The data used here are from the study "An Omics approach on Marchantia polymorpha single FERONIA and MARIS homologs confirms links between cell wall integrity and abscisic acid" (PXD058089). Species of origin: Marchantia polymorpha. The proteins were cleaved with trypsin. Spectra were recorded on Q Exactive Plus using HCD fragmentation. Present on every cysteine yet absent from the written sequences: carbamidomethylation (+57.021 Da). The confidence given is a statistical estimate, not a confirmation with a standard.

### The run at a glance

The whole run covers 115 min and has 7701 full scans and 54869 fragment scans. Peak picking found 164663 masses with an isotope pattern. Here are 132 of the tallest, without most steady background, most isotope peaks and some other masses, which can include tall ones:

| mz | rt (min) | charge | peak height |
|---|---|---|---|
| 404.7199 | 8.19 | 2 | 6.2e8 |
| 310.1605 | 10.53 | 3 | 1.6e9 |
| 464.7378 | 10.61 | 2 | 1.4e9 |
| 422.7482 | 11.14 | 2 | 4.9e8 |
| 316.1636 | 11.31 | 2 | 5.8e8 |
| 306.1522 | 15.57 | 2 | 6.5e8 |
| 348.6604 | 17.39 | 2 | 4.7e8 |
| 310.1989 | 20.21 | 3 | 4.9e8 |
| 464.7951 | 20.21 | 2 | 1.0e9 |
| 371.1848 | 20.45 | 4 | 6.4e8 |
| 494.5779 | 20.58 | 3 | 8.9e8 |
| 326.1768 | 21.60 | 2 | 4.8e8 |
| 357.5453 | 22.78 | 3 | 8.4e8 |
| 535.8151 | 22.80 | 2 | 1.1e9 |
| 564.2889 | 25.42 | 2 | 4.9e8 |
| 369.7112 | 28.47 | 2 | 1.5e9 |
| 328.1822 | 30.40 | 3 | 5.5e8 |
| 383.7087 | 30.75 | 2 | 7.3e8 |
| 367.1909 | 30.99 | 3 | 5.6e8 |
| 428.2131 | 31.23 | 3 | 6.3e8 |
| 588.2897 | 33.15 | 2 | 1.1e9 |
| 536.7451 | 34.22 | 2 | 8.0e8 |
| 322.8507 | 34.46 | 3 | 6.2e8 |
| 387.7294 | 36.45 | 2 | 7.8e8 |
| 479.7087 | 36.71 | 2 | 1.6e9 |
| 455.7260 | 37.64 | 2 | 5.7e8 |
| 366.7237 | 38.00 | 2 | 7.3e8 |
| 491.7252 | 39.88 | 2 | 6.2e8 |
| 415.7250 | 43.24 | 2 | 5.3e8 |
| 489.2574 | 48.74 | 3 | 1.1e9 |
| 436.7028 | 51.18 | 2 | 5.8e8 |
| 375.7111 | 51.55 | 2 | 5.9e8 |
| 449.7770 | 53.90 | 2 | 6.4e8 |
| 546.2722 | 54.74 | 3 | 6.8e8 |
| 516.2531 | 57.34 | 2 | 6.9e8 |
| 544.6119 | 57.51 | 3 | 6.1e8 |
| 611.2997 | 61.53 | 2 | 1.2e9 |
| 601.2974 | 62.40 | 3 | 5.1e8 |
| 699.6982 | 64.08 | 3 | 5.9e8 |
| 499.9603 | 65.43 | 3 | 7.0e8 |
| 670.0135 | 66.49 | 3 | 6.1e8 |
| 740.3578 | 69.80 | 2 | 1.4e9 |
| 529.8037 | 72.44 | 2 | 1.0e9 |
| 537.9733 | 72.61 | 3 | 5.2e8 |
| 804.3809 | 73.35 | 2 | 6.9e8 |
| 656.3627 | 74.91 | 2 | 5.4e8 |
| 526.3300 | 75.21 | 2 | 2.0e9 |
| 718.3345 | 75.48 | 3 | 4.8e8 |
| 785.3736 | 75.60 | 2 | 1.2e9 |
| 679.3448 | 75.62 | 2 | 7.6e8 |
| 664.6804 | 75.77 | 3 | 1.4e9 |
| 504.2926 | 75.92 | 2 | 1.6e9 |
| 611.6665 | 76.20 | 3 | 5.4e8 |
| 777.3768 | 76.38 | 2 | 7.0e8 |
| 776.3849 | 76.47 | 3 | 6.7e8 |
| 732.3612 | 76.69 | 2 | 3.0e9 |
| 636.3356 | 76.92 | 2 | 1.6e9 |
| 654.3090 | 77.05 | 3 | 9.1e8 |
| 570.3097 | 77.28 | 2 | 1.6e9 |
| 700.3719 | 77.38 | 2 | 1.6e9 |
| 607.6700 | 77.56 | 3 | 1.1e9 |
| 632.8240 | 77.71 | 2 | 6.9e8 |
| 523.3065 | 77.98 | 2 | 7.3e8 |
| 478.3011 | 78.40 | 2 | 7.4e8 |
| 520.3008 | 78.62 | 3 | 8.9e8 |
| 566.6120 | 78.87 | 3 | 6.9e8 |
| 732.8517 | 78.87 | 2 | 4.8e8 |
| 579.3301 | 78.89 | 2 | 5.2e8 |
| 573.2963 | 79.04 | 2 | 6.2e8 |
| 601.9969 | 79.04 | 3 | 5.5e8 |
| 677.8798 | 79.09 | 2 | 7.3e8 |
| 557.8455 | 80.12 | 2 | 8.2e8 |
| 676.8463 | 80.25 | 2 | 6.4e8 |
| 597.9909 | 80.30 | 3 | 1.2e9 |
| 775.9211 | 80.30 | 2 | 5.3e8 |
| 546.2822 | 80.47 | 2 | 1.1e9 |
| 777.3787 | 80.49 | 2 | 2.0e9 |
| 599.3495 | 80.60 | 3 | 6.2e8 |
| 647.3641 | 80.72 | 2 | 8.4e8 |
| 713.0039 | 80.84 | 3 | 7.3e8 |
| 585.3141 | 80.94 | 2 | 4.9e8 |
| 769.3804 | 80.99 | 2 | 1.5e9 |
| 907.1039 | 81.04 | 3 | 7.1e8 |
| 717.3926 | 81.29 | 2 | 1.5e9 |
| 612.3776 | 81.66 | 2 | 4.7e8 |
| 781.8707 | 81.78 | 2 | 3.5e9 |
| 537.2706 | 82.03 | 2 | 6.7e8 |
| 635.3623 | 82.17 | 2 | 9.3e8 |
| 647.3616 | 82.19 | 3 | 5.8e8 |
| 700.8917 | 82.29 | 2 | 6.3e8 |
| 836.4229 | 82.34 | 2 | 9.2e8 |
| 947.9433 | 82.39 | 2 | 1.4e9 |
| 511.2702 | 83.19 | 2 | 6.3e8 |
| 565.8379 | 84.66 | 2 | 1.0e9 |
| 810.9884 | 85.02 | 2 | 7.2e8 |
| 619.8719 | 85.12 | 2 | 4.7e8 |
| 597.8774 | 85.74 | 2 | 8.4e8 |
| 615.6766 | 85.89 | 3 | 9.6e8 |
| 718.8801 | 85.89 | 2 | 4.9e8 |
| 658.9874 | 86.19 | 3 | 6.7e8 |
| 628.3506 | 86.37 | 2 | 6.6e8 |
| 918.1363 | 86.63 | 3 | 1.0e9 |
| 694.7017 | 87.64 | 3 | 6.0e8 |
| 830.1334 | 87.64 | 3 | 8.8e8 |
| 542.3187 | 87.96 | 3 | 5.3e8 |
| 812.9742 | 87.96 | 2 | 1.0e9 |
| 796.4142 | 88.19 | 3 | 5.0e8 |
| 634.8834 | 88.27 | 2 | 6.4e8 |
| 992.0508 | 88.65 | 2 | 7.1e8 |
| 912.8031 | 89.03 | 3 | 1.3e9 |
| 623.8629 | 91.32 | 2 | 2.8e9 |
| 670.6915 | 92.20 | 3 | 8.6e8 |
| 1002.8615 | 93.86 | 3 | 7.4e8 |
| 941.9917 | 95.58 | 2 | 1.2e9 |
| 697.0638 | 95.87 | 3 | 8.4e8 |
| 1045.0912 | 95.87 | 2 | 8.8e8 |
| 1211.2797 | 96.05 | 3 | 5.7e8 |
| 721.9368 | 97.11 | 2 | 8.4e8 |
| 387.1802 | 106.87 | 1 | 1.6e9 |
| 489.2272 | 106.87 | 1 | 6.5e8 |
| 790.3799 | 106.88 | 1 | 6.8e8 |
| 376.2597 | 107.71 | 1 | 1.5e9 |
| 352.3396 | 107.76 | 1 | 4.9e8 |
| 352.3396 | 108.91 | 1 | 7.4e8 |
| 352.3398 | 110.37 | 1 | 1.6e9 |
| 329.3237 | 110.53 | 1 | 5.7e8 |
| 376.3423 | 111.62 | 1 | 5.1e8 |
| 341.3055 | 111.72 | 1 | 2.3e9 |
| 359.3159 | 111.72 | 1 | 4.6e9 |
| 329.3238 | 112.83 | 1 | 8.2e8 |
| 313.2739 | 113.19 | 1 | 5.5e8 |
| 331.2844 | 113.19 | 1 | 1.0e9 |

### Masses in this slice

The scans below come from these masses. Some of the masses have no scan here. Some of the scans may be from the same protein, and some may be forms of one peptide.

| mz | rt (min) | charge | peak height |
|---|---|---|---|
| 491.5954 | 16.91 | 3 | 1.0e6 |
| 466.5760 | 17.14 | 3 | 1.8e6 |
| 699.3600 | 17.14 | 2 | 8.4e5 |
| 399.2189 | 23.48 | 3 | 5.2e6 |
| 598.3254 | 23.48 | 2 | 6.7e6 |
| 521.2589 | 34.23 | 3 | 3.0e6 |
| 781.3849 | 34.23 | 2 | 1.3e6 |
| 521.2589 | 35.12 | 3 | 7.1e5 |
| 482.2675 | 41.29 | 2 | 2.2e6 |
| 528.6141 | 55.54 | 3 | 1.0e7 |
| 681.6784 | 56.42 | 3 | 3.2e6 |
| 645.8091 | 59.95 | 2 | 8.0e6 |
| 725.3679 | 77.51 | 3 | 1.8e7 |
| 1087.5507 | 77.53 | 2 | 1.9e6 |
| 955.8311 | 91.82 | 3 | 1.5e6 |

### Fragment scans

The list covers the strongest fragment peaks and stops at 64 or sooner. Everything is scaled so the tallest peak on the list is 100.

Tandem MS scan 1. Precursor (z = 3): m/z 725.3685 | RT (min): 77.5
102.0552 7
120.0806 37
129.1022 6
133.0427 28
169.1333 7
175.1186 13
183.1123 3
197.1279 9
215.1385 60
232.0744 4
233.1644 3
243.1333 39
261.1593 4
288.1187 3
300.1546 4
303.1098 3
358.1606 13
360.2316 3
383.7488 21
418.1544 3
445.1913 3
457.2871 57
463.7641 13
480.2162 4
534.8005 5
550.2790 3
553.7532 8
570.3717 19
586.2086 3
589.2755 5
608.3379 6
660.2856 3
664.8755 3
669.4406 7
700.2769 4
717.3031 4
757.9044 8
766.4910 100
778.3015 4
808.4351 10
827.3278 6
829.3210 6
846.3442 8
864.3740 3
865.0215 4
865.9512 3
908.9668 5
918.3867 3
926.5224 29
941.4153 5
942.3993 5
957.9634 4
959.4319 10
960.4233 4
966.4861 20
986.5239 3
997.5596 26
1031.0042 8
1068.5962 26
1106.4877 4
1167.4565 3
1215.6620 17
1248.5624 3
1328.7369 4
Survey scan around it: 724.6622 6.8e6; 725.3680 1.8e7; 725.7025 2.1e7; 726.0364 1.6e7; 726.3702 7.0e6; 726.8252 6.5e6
Potential peptides:
1. LEDSNTGELFAACPVLPGKR	confident, 99%
Source protein: NECAP PHear domain-containing protein (AXG93_4225s1270, A0A176WTF1)
Annotated peaks:
175.1186 y1
360.2316 y3
457.2871 y4
570.3717 y5
669.4406 y6
766.4910 y7
383.7488 y7(2+)
926.5224 y8
463.7641 y8(2+)
997.5596 y9
1068.5962 y10
534.8005 y10(2+)
1215.6620 y11
608.3379 y11(2+)
1328.7369 y12
664.8755 y12(2+)
757.9044 y14(2+)
808.4351 y15(2+)
908.9668 y17(2+)
966.4861 y18(2+)
1031.0042 y19(2+)
243.1333 b2
358.1606 b3
445.1913 b4
660.2856 b6
717.3031 b7
846.3442 b8
959.4319 b9
1106.4877 b10
1248.5624 b12
957.9634 y18-NH3(2+)
700.2769 b7-NH3
829.3210 b8-NH3
941.4153 b9-H2O
942.3993 b9-NH3
215.1385 a2
169.1333 internal PV-CO
197.1279 internal PV
232.0744 internal AC
233.1644 internal LF-CO
261.1593 internal LF
288.1187 internal TGE
300.1546 internal GEL
303.1098 internal AAC
418.1544 internal DSNT
102.0552 immonium E
120.0806 immonium F
133.0427 immonium C(cam)

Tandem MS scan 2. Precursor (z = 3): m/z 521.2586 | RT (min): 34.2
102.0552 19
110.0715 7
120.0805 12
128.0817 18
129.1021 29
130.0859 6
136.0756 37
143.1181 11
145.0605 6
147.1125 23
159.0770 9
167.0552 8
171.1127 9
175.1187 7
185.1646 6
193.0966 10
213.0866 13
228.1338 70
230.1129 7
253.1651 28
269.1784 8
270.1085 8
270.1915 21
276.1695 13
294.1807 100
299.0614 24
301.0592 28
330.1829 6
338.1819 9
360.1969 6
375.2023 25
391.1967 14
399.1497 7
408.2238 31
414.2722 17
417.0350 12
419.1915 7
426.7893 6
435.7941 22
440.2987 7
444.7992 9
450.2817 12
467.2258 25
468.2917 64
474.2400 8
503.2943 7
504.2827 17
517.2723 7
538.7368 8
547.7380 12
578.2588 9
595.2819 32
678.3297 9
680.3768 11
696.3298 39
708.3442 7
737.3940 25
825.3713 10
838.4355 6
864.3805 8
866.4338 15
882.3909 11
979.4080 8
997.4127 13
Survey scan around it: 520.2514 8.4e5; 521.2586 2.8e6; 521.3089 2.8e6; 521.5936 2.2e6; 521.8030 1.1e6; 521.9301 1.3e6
Potential peptides:
1. IRPTPN[Deamidated]GETQERY	confident, 98%
Source protein: HVA22-like protein (Mp_1g15330, A0AAF6AQF4)
Annotated peaks:
338.1819 y2
467.2258 y3
595.2819 y4
696.3298 y5
825.3713 y6
882.3909 y7
997.4127 y8
547.7380 y9(2+)
270.1915 b2
468.2917 b4
680.3768 b6
737.3940 b7
866.4338 b8
578.2588 y4-NH3
864.3805 y7-H2O
979.4080 y8-H2O
538.7368 y9-H2O(2+)
253.1651 b2-NH3
175.1187 b3-H2O(2+)
450.2817 b4-H2O
360.1969 b7-H2O(2+)
440.2987 a4
838.4355 a8
270.1085 internal PN[Deamidated]G
399.1497 internal PN[Deamidated]GE
102.0552 immonium E
136.0756 immonium Y

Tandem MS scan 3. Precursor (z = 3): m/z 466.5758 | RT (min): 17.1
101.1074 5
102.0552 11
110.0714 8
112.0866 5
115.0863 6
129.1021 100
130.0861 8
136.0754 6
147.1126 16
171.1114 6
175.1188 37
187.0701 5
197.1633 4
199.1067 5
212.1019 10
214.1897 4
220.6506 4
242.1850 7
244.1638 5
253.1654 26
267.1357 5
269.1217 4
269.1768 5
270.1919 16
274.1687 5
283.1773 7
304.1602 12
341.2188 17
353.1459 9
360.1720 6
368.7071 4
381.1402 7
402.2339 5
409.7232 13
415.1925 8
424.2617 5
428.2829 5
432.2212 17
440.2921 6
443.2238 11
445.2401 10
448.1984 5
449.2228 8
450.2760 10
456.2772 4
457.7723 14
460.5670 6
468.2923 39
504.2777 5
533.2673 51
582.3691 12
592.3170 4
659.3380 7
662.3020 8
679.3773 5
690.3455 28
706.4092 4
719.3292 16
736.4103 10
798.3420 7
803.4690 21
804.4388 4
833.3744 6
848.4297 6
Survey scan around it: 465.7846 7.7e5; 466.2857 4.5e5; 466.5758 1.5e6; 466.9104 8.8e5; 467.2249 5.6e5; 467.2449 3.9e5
Against scan 2, the neutral mass is about 164.05 Da lighter. Recurring here: that scan's b2 and b4. Moved by the same mass: that scan's y8 to 833.3744 (y7 here).
Potential peptides:
1. IRPTPNGETQER	confident, 99%
Source protein: HVA22-like protein (Mp_1g15330, A0AAF6AQF4)
Annotated peaks:
175.1188 y1
304.1602 y2
432.2212 y3
533.2673 y4
267.1357 y4(2+)
662.3020 y5
719.3292 y6
360.1720 y6(2+)
833.3744 y7
270.1919 b2
468.2923 b4
283.1773 b5(2+)
679.3773 b6
736.4103 b7
368.7071 b7(2+)
415.1925 y3-NH3
253.1654 b2-NH3
450.2760 b4-H2O
274.1687 b5-H2O(2+)
848.4297 b8-NH3
460.5670 p-H2O(3+)
171.1114 internal PT-CO
187.0701 internal GE
199.1067 internal PT
212.1019 internal PN
269.1217 internal PNG
102.0552 immonium E
112.0866 immonium R-NH3

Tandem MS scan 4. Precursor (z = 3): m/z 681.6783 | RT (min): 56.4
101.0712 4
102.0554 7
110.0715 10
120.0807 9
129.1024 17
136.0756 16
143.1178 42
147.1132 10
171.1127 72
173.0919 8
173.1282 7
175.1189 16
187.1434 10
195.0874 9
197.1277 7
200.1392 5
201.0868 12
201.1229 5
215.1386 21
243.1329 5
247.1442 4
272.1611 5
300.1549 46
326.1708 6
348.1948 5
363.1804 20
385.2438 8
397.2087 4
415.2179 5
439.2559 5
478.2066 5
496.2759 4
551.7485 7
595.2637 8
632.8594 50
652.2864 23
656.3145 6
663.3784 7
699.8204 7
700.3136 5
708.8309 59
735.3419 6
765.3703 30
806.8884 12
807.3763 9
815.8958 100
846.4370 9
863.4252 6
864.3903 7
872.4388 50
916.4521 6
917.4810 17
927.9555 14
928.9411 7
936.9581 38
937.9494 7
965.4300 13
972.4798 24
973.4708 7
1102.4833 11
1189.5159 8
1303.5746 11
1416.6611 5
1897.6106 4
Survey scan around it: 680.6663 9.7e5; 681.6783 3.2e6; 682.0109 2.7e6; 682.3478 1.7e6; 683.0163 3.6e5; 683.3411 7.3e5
Potential peptides:
1. VAEITILNSHTEEKDGMR	confident, 99%
Source protein: PsbP C-terminal domain-containing protein (Mp_1g00680, A0AAF6AK13)
Annotated peaks:
175.1189 y1
363.1804 y3
478.2066 y4
735.3419 y6
864.3903 y7
965.4300 y8
1102.4833 y9
551.7485 y9(2+)
1189.5159 y10
595.2637 y10(2+)
1303.5746 y11
652.2864 y11(2+)
1416.6611 y12
708.8309 y12(2+)
765.3703 y13(2+)
815.8958 y14(2+)
872.4388 y15(2+)
936.9581 y16(2+)
972.4798 y17(2+)
171.1127 b2
300.1549 b3
699.8204 y12-H2O(2+)
700.3136 y12-NH3(2+)
806.8884 y14-H2O(2+)
807.3763 y14-NH3(2+)
863.4252 y15-H2O(2+)
927.9555 y16-H2O(2+)
496.2759 b5-H2O
143.1178 a2
272.1611 a3
173.0919 internal AE-CO
187.1434 internal IT-CO
197.1277 internal IT-H2O
201.0868 internal AE
215.1386 internal IT
243.1329 internal EI
415.2179 internal AEIT
102.0554 immonium E
110.0715 immonium H

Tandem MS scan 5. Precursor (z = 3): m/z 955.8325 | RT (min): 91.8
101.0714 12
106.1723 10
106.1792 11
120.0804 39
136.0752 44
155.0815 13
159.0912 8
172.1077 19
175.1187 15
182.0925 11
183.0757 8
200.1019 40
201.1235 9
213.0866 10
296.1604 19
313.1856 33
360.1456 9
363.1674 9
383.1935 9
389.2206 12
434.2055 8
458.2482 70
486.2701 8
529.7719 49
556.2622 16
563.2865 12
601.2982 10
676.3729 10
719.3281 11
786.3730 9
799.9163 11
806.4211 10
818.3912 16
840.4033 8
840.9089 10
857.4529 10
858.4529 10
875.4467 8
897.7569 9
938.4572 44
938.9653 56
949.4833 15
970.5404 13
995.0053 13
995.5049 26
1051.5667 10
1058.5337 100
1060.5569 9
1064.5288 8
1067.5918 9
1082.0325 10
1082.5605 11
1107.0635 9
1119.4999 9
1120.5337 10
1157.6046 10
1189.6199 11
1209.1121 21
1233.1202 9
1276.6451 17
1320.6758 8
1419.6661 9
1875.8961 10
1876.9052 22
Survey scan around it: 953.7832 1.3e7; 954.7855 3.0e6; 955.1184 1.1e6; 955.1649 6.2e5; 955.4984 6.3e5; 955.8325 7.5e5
Potential peptides:
1. QAISSFQLLPVTEEYVPPYKDPWR as its M+2 isotope	probable, 90%
Source protein: PsbP C-terminal domain-containing protein (Mp_1g00680, A0AAF6AK13)
Annotated peaks:
175.1187 y1
458.2482 y3
1058.5337 y8
529.7719 y8(2+)
1157.6046 y9
1320.6758 y10
840.4033 y13(2+)
1875.8961 y15
938.4572 y15(2+)
995.0053 y16(2+)
200.1019 b2
313.1856 b3
875.4467 b8
1107.0635 y18-NH3(2+)
182.0925 b2-H2O
183.0757 b2-NH3
296.1604 b3-NH3
383.1935 b4-NH3
857.4529 b8-H2O
970.5404 b9-H2O
1067.5918 b10-H2O
101.0714 a1
172.1077 a2
949.4833 p-NH3(3+)
201.1235 internal IS
213.0866 internal DP
363.1674 internal SFQ
486.2701 internal PPYK
556.2622 internal PVTEE
601.2982 internal PPYKD
120.0804 immonium F
136.0752 immonium Y
159.0912 immonium W
840.9089 y13(2+) iso1
858.4529 b8-H2O iso1
938.9653 y15(2+) iso1
995.5049 y16(2+) iso1
1876.9052 y15 iso1

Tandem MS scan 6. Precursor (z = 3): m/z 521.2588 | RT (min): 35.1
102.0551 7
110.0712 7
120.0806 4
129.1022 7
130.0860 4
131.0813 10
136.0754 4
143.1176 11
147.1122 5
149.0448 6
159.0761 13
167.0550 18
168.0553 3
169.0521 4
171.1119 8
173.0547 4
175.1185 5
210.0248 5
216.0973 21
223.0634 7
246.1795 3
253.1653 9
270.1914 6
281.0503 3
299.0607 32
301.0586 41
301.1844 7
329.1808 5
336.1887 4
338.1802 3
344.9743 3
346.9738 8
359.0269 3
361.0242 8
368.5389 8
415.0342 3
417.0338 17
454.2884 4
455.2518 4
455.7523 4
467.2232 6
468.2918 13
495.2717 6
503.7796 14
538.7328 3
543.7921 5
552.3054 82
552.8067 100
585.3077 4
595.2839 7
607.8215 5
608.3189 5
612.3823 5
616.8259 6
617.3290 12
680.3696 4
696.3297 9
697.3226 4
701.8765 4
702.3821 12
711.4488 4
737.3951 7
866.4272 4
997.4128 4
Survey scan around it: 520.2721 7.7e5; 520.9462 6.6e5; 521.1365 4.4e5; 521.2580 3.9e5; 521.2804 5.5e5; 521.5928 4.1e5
The same precursor as scan 2. Recurring here: that scan's b6, b7, b8, y2, y3, y4, y5 and y8.
Potential peptides:
1. IRPTPN[Deamidated]GETQERY	probable, 90%
Source protein: HVA22-like protein (Mp_1g15330, A0AAF6AQF4)
Annotated peaks:
338.1802 y2
467.2232 y3
595.2839 y4
696.3297 y5
997.4128 y8
270.1914 b2
468.2918 b4
680.3696 b6
737.3951 b7
866.4272 b8
538.7328 y9-H2O(2+)
253.1653 b2-NH3
175.1185 b3-H2O(2+)
102.0551 immonium E
136.0754 immonium Y

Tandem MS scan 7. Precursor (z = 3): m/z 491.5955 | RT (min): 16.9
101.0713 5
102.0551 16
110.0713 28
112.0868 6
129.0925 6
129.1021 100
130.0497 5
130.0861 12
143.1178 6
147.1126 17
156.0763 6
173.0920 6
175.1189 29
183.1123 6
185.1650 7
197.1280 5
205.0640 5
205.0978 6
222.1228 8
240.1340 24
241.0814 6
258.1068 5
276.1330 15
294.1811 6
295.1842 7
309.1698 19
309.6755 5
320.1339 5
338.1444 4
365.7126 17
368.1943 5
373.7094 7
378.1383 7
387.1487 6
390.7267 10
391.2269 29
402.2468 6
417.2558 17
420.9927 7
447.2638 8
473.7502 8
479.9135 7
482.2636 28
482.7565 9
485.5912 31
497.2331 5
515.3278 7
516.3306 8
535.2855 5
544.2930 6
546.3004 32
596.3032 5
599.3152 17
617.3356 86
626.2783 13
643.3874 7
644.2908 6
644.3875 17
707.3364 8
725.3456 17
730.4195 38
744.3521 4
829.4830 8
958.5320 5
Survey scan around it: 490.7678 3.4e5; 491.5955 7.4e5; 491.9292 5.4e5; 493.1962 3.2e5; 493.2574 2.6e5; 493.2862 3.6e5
Potential peptides:
1. EKQEEVLAENKR	confident, 99%
Source protein: KRR-R motif-containing protein 1 (AXG93_4689s1300, A0A176WM02)
Annotated peaks:
175.1189 y1
417.2558 y3
546.3004 y4
617.3356 y5
309.1698 y5(2+)
730.4195 y6
365.7126 y6(2+)
829.4830 y7
958.5320 y8
544.2930 y9(2+)
644.2908 b5
535.2855 y9-H2O(2+)
240.1340 b2-H2O
368.1943 b3-H2O
497.2331 b4-H2O
626.2783 b5-H2O
725.3456 b6-H2O
102.0551 a1
485.5912 p-H2O(3+)
258.1068 internal QE
387.1487 internal QEE
101.0713 immonium Q
112.0868 immonium R-NH3
Probable co-eluting peptide: EAHQLINR (2+, m/z 490.77): b3 338.1444, y3 402.2468, y4 515.3278, y5 643.3874

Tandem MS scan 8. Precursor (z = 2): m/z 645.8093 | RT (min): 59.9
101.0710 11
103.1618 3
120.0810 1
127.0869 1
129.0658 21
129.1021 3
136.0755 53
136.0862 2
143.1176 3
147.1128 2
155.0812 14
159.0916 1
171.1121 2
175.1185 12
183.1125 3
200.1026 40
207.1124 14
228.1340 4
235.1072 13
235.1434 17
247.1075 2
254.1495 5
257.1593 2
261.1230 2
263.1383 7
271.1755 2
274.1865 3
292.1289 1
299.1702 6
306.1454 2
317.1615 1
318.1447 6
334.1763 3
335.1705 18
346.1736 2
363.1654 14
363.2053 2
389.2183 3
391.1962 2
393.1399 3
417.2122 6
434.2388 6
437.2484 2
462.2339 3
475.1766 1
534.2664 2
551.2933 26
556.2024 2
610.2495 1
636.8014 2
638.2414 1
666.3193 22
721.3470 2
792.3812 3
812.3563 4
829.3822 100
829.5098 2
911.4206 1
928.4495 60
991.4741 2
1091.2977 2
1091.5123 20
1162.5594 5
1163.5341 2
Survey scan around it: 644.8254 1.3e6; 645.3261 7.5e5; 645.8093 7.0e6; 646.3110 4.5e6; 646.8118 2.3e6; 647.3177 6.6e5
Potential peptides:
1. GAAYVYDNYVR	confident, 99%
Source protein: HVA22-like protein (Mp_1g15330, A0AAF6AQF4)
Annotated peaks:
175.1185 y1
274.1865 y2
437.2484 y3
551.2933 y4
666.3193 y5
829.3822 y6
928.4495 y7
1091.5123 y8
1162.5594 y9
129.0658 b2
200.1026 b3
363.1654 b4
462.2339 b5
257.1593 y2-NH3
534.2664 y4-NH3
812.3563 y6-NH3
911.4206 y7-NH3
101.0710 a2
335.1705 a4
434.2388 a5
636.8014 p-H2O(2+)
207.1124 internal AY-CO
235.1072 internal AY
235.1434 internal YV-CO
263.1383 internal YV
306.1454 internal AAY
334.1763 internal AYV
393.1399 internal YDN
556.2024 internal YDNY
136.0755 immonium Y

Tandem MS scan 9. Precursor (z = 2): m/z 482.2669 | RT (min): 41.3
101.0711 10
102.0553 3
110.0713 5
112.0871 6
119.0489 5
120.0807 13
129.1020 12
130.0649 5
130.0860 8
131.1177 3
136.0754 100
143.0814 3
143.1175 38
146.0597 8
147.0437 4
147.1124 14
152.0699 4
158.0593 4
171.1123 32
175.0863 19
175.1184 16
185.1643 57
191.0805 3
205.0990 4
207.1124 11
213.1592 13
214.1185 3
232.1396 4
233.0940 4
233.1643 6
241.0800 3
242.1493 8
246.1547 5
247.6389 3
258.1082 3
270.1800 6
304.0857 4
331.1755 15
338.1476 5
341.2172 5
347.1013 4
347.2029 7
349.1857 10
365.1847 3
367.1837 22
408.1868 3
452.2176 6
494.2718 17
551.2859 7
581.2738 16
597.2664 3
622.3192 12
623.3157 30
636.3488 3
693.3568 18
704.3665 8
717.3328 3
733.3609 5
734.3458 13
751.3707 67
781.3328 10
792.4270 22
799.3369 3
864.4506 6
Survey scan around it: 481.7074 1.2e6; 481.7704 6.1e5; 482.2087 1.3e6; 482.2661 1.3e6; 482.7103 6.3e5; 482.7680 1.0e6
Potential peptides:
1. VIQEFTAR	confident, 99%
Source protein: Ubiquitin carboxyl-terminal hydrolase (AXG93_4542s1590, A0A176W0P3)
Annotated peaks:
175.1184 y1
246.1547 y2
347.2029 y3
494.2718 y4
247.6389 y4(2+)
623.3157 y5
751.3707 y6
864.4506 y7
213.1592 b2
341.2172 b3
733.3609 y6-H2O
734.3458 y6-NH3
367.1837 y6-H2O(2+)
185.1643 a2
101.0711 immonium Q
102.0553 immonium E
112.0871 immonium R-NH3
120.0807 immonium F

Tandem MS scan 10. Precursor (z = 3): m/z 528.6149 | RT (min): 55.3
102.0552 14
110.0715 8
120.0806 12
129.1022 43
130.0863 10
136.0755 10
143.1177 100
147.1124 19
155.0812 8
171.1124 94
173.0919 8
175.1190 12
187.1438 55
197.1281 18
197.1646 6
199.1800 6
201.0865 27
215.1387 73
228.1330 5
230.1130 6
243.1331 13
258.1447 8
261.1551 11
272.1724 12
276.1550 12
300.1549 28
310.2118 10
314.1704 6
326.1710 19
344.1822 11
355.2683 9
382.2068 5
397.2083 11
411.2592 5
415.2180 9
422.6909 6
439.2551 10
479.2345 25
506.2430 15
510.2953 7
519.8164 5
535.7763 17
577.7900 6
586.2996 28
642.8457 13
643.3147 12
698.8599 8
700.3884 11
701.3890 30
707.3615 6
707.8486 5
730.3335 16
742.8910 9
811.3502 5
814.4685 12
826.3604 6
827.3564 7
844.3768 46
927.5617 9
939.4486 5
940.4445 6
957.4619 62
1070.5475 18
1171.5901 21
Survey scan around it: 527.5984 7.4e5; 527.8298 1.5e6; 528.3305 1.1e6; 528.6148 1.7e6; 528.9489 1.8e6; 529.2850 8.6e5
Relative to scan 4, this peptide measures about 459.19 Da lighter. Recurring here: scan 4's b2 and b3. Moved by the same mass, divided by the ion's charge: scan 4's y6 to 276.1550 (y2 here), y8 to 506.2430 (y4 here), y10 to 730.3335 (y6 here), y11 to 844.3768 (y7 here), y11(2+) to 422.6909 (y7(2+) here).
Potential peptides:
1. VAEITILNSHTEEK	confident, 99%
Source protein: PsbP C-terminal domain-containing protein (Mp_1g00680, A0AAF6AK13)
Annotated peaks:
147.1124 y1
276.1550 y2
506.2430 y4
730.3335 y6
844.3768 y7
422.6909 y7(2+)
957.4619 y8
479.2345 y8(2+)
1070.5475 y9
535.7763 y9(2+)
1171.5901 y10
586.2996 y10(2+)
642.8457 y11(2+)
707.3615 y12(2+)
171.1124 b2
300.1549 b3
129.1022 y1-H2O
130.0863 y1-NH3
258.1447 y2-H2O
826.3604 y7-H2O
827.3564 y7-NH3
939.4486 y8-H2O
940.4445 y8-NH3
577.7900 y10-NH3(2+)
143.1177 a2
173.0919 internal AE-CO
187.1438 internal IT-CO
197.1281 internal IT-H2O
201.0865 internal AE
215.1387 internal IT
228.1330 internal LN
243.1331 internal EI
314.1704 internal AEI
326.1710 internal EIT-H2O
344.1822 internal EIT
415.2180 internal AEIT
102.0552 immonium E
110.0715 immonium H

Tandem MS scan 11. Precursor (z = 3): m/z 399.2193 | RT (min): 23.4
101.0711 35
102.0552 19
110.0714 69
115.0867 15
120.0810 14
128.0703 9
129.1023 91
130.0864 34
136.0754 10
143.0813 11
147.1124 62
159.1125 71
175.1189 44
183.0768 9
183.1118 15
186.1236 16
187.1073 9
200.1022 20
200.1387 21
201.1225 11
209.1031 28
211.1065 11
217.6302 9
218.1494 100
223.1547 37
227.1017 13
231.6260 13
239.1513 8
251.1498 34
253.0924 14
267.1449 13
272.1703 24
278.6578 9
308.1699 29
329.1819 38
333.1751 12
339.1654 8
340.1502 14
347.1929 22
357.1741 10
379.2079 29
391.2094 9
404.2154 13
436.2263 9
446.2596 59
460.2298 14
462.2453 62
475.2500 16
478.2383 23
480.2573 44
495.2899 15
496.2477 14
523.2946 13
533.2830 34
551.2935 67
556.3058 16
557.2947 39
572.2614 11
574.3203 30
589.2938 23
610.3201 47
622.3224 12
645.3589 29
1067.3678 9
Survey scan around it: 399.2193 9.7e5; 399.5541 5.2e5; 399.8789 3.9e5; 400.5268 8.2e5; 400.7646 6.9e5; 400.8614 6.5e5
Potential peptides:
1. HIGATAAQVEAK	confident, 99%
Source protein: HVA22-like protein (Mp_1g15330, A0AAF6AQF4)
Annotated peaks:
147.1124 y1
218.1494 y2
347.1929 y3
446.2596 y4
574.3203 y5
645.3589 y6
251.1498 b2
308.1699 b3
379.2079 b4
480.2573 b5
551.2935 b6
622.3224 b7
129.1023 y1-H2O
130.0864 y1-NH3
200.1387 y2-H2O
201.1225 y2-NH3
329.1819 y3-H2O
556.3058 y5-H2O
557.2947 y5-NH3
278.6578 y5-H2O(2+)
436.2263 y9-NH3(2+)
462.2453 b5-H2O
231.6260 b5-H2O(2+)
533.2830 b6-H2O
267.1449 b6-H2O(2+)
223.1547 a2
523.2946 a6
115.0867 internal AA-CO
143.0813 internal AA
200.1022 internal AQ
339.1654 internal QVE-H2O
357.1741 internal QVE
101.0711 immonium Q
102.0552 immonium E
110.0714 immonium H

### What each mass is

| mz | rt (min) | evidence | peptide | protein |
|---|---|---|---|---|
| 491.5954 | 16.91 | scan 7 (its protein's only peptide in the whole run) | EKQEEVLAENKR | KRR-R motif-containing protein 1 (A0A176WM02) (rests on one peptide) |
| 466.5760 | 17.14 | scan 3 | IRPTPNGETQER | HVA22-like protein (A0AAF6AQF4) |
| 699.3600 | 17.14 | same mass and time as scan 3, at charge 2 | IRPTPNGETQER | HVA22-like protein (A0AAF6AQF4) |
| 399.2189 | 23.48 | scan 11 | HIGATAAQVEAK | HVA22-like protein (A0AAF6AQF4) |
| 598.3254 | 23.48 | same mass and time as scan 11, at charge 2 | HIGATAAQVEAK | HVA22-like protein (A0AAF6AQF4) |
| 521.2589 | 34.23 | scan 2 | IRPTPN[Deamidated]GETQERY | HVA22-like protein (A0AAF6AQF4) |
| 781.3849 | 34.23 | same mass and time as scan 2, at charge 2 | IRPTPN[Deamidated]GETQERY | HVA22-like protein (A0AAF6AQF4) |
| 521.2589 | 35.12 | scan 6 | IRPTPN[Deamidated]GETQERY | HVA22-like protein (A0AAF6AQF4) |
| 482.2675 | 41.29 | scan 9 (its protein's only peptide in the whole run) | VIQEFTAR | Ubiquitin carboxyl-terminal hydrolase (A0A176W0P3) (rests on one peptide) |
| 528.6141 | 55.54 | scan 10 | VAEITILNSHTEEK | PsbP C-terminal domain-containing protein (A0AAF6AK13) |
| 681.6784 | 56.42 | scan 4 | VAEITILNSHTEEKDGMR | PsbP C-terminal domain-containing protein (A0AAF6AK13) |
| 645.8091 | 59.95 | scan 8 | GAAYVYDNYVR | HVA22-like protein (A0AAF6AQF4) |
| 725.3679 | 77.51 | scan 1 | LEDSNTGELFAACPVLPGKR | NECAP PHear domain-containing protein (A0A176WTF1) |
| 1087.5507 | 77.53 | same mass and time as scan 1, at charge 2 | LEDSNTGELFAACPVLPGKR | NECAP PHear domain-containing protein (A0A176WTF1) |
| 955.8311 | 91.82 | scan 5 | QAISSFQLLPVTEEYVPPYKDPWR as its M+2 isotope | PsbP C-terminal domain-containing protein (A0AAF6AK13) |

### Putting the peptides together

- Scans 2, 3, 6, 8 and 11: 4 peptides of HVA22-like protein (Mp_1g15330, A0AAF6AQF4). These scans cover residues 89-99, 101-112 and 158-170 of its 170 residues.
- Scans 4, 5 and 10: 3 peptides of PsbP C-terminal domain-containing protein (Mp_1g00680, A0AAF6AK13). These scans cover residues 226-243 and 300-323 of its 325 residues.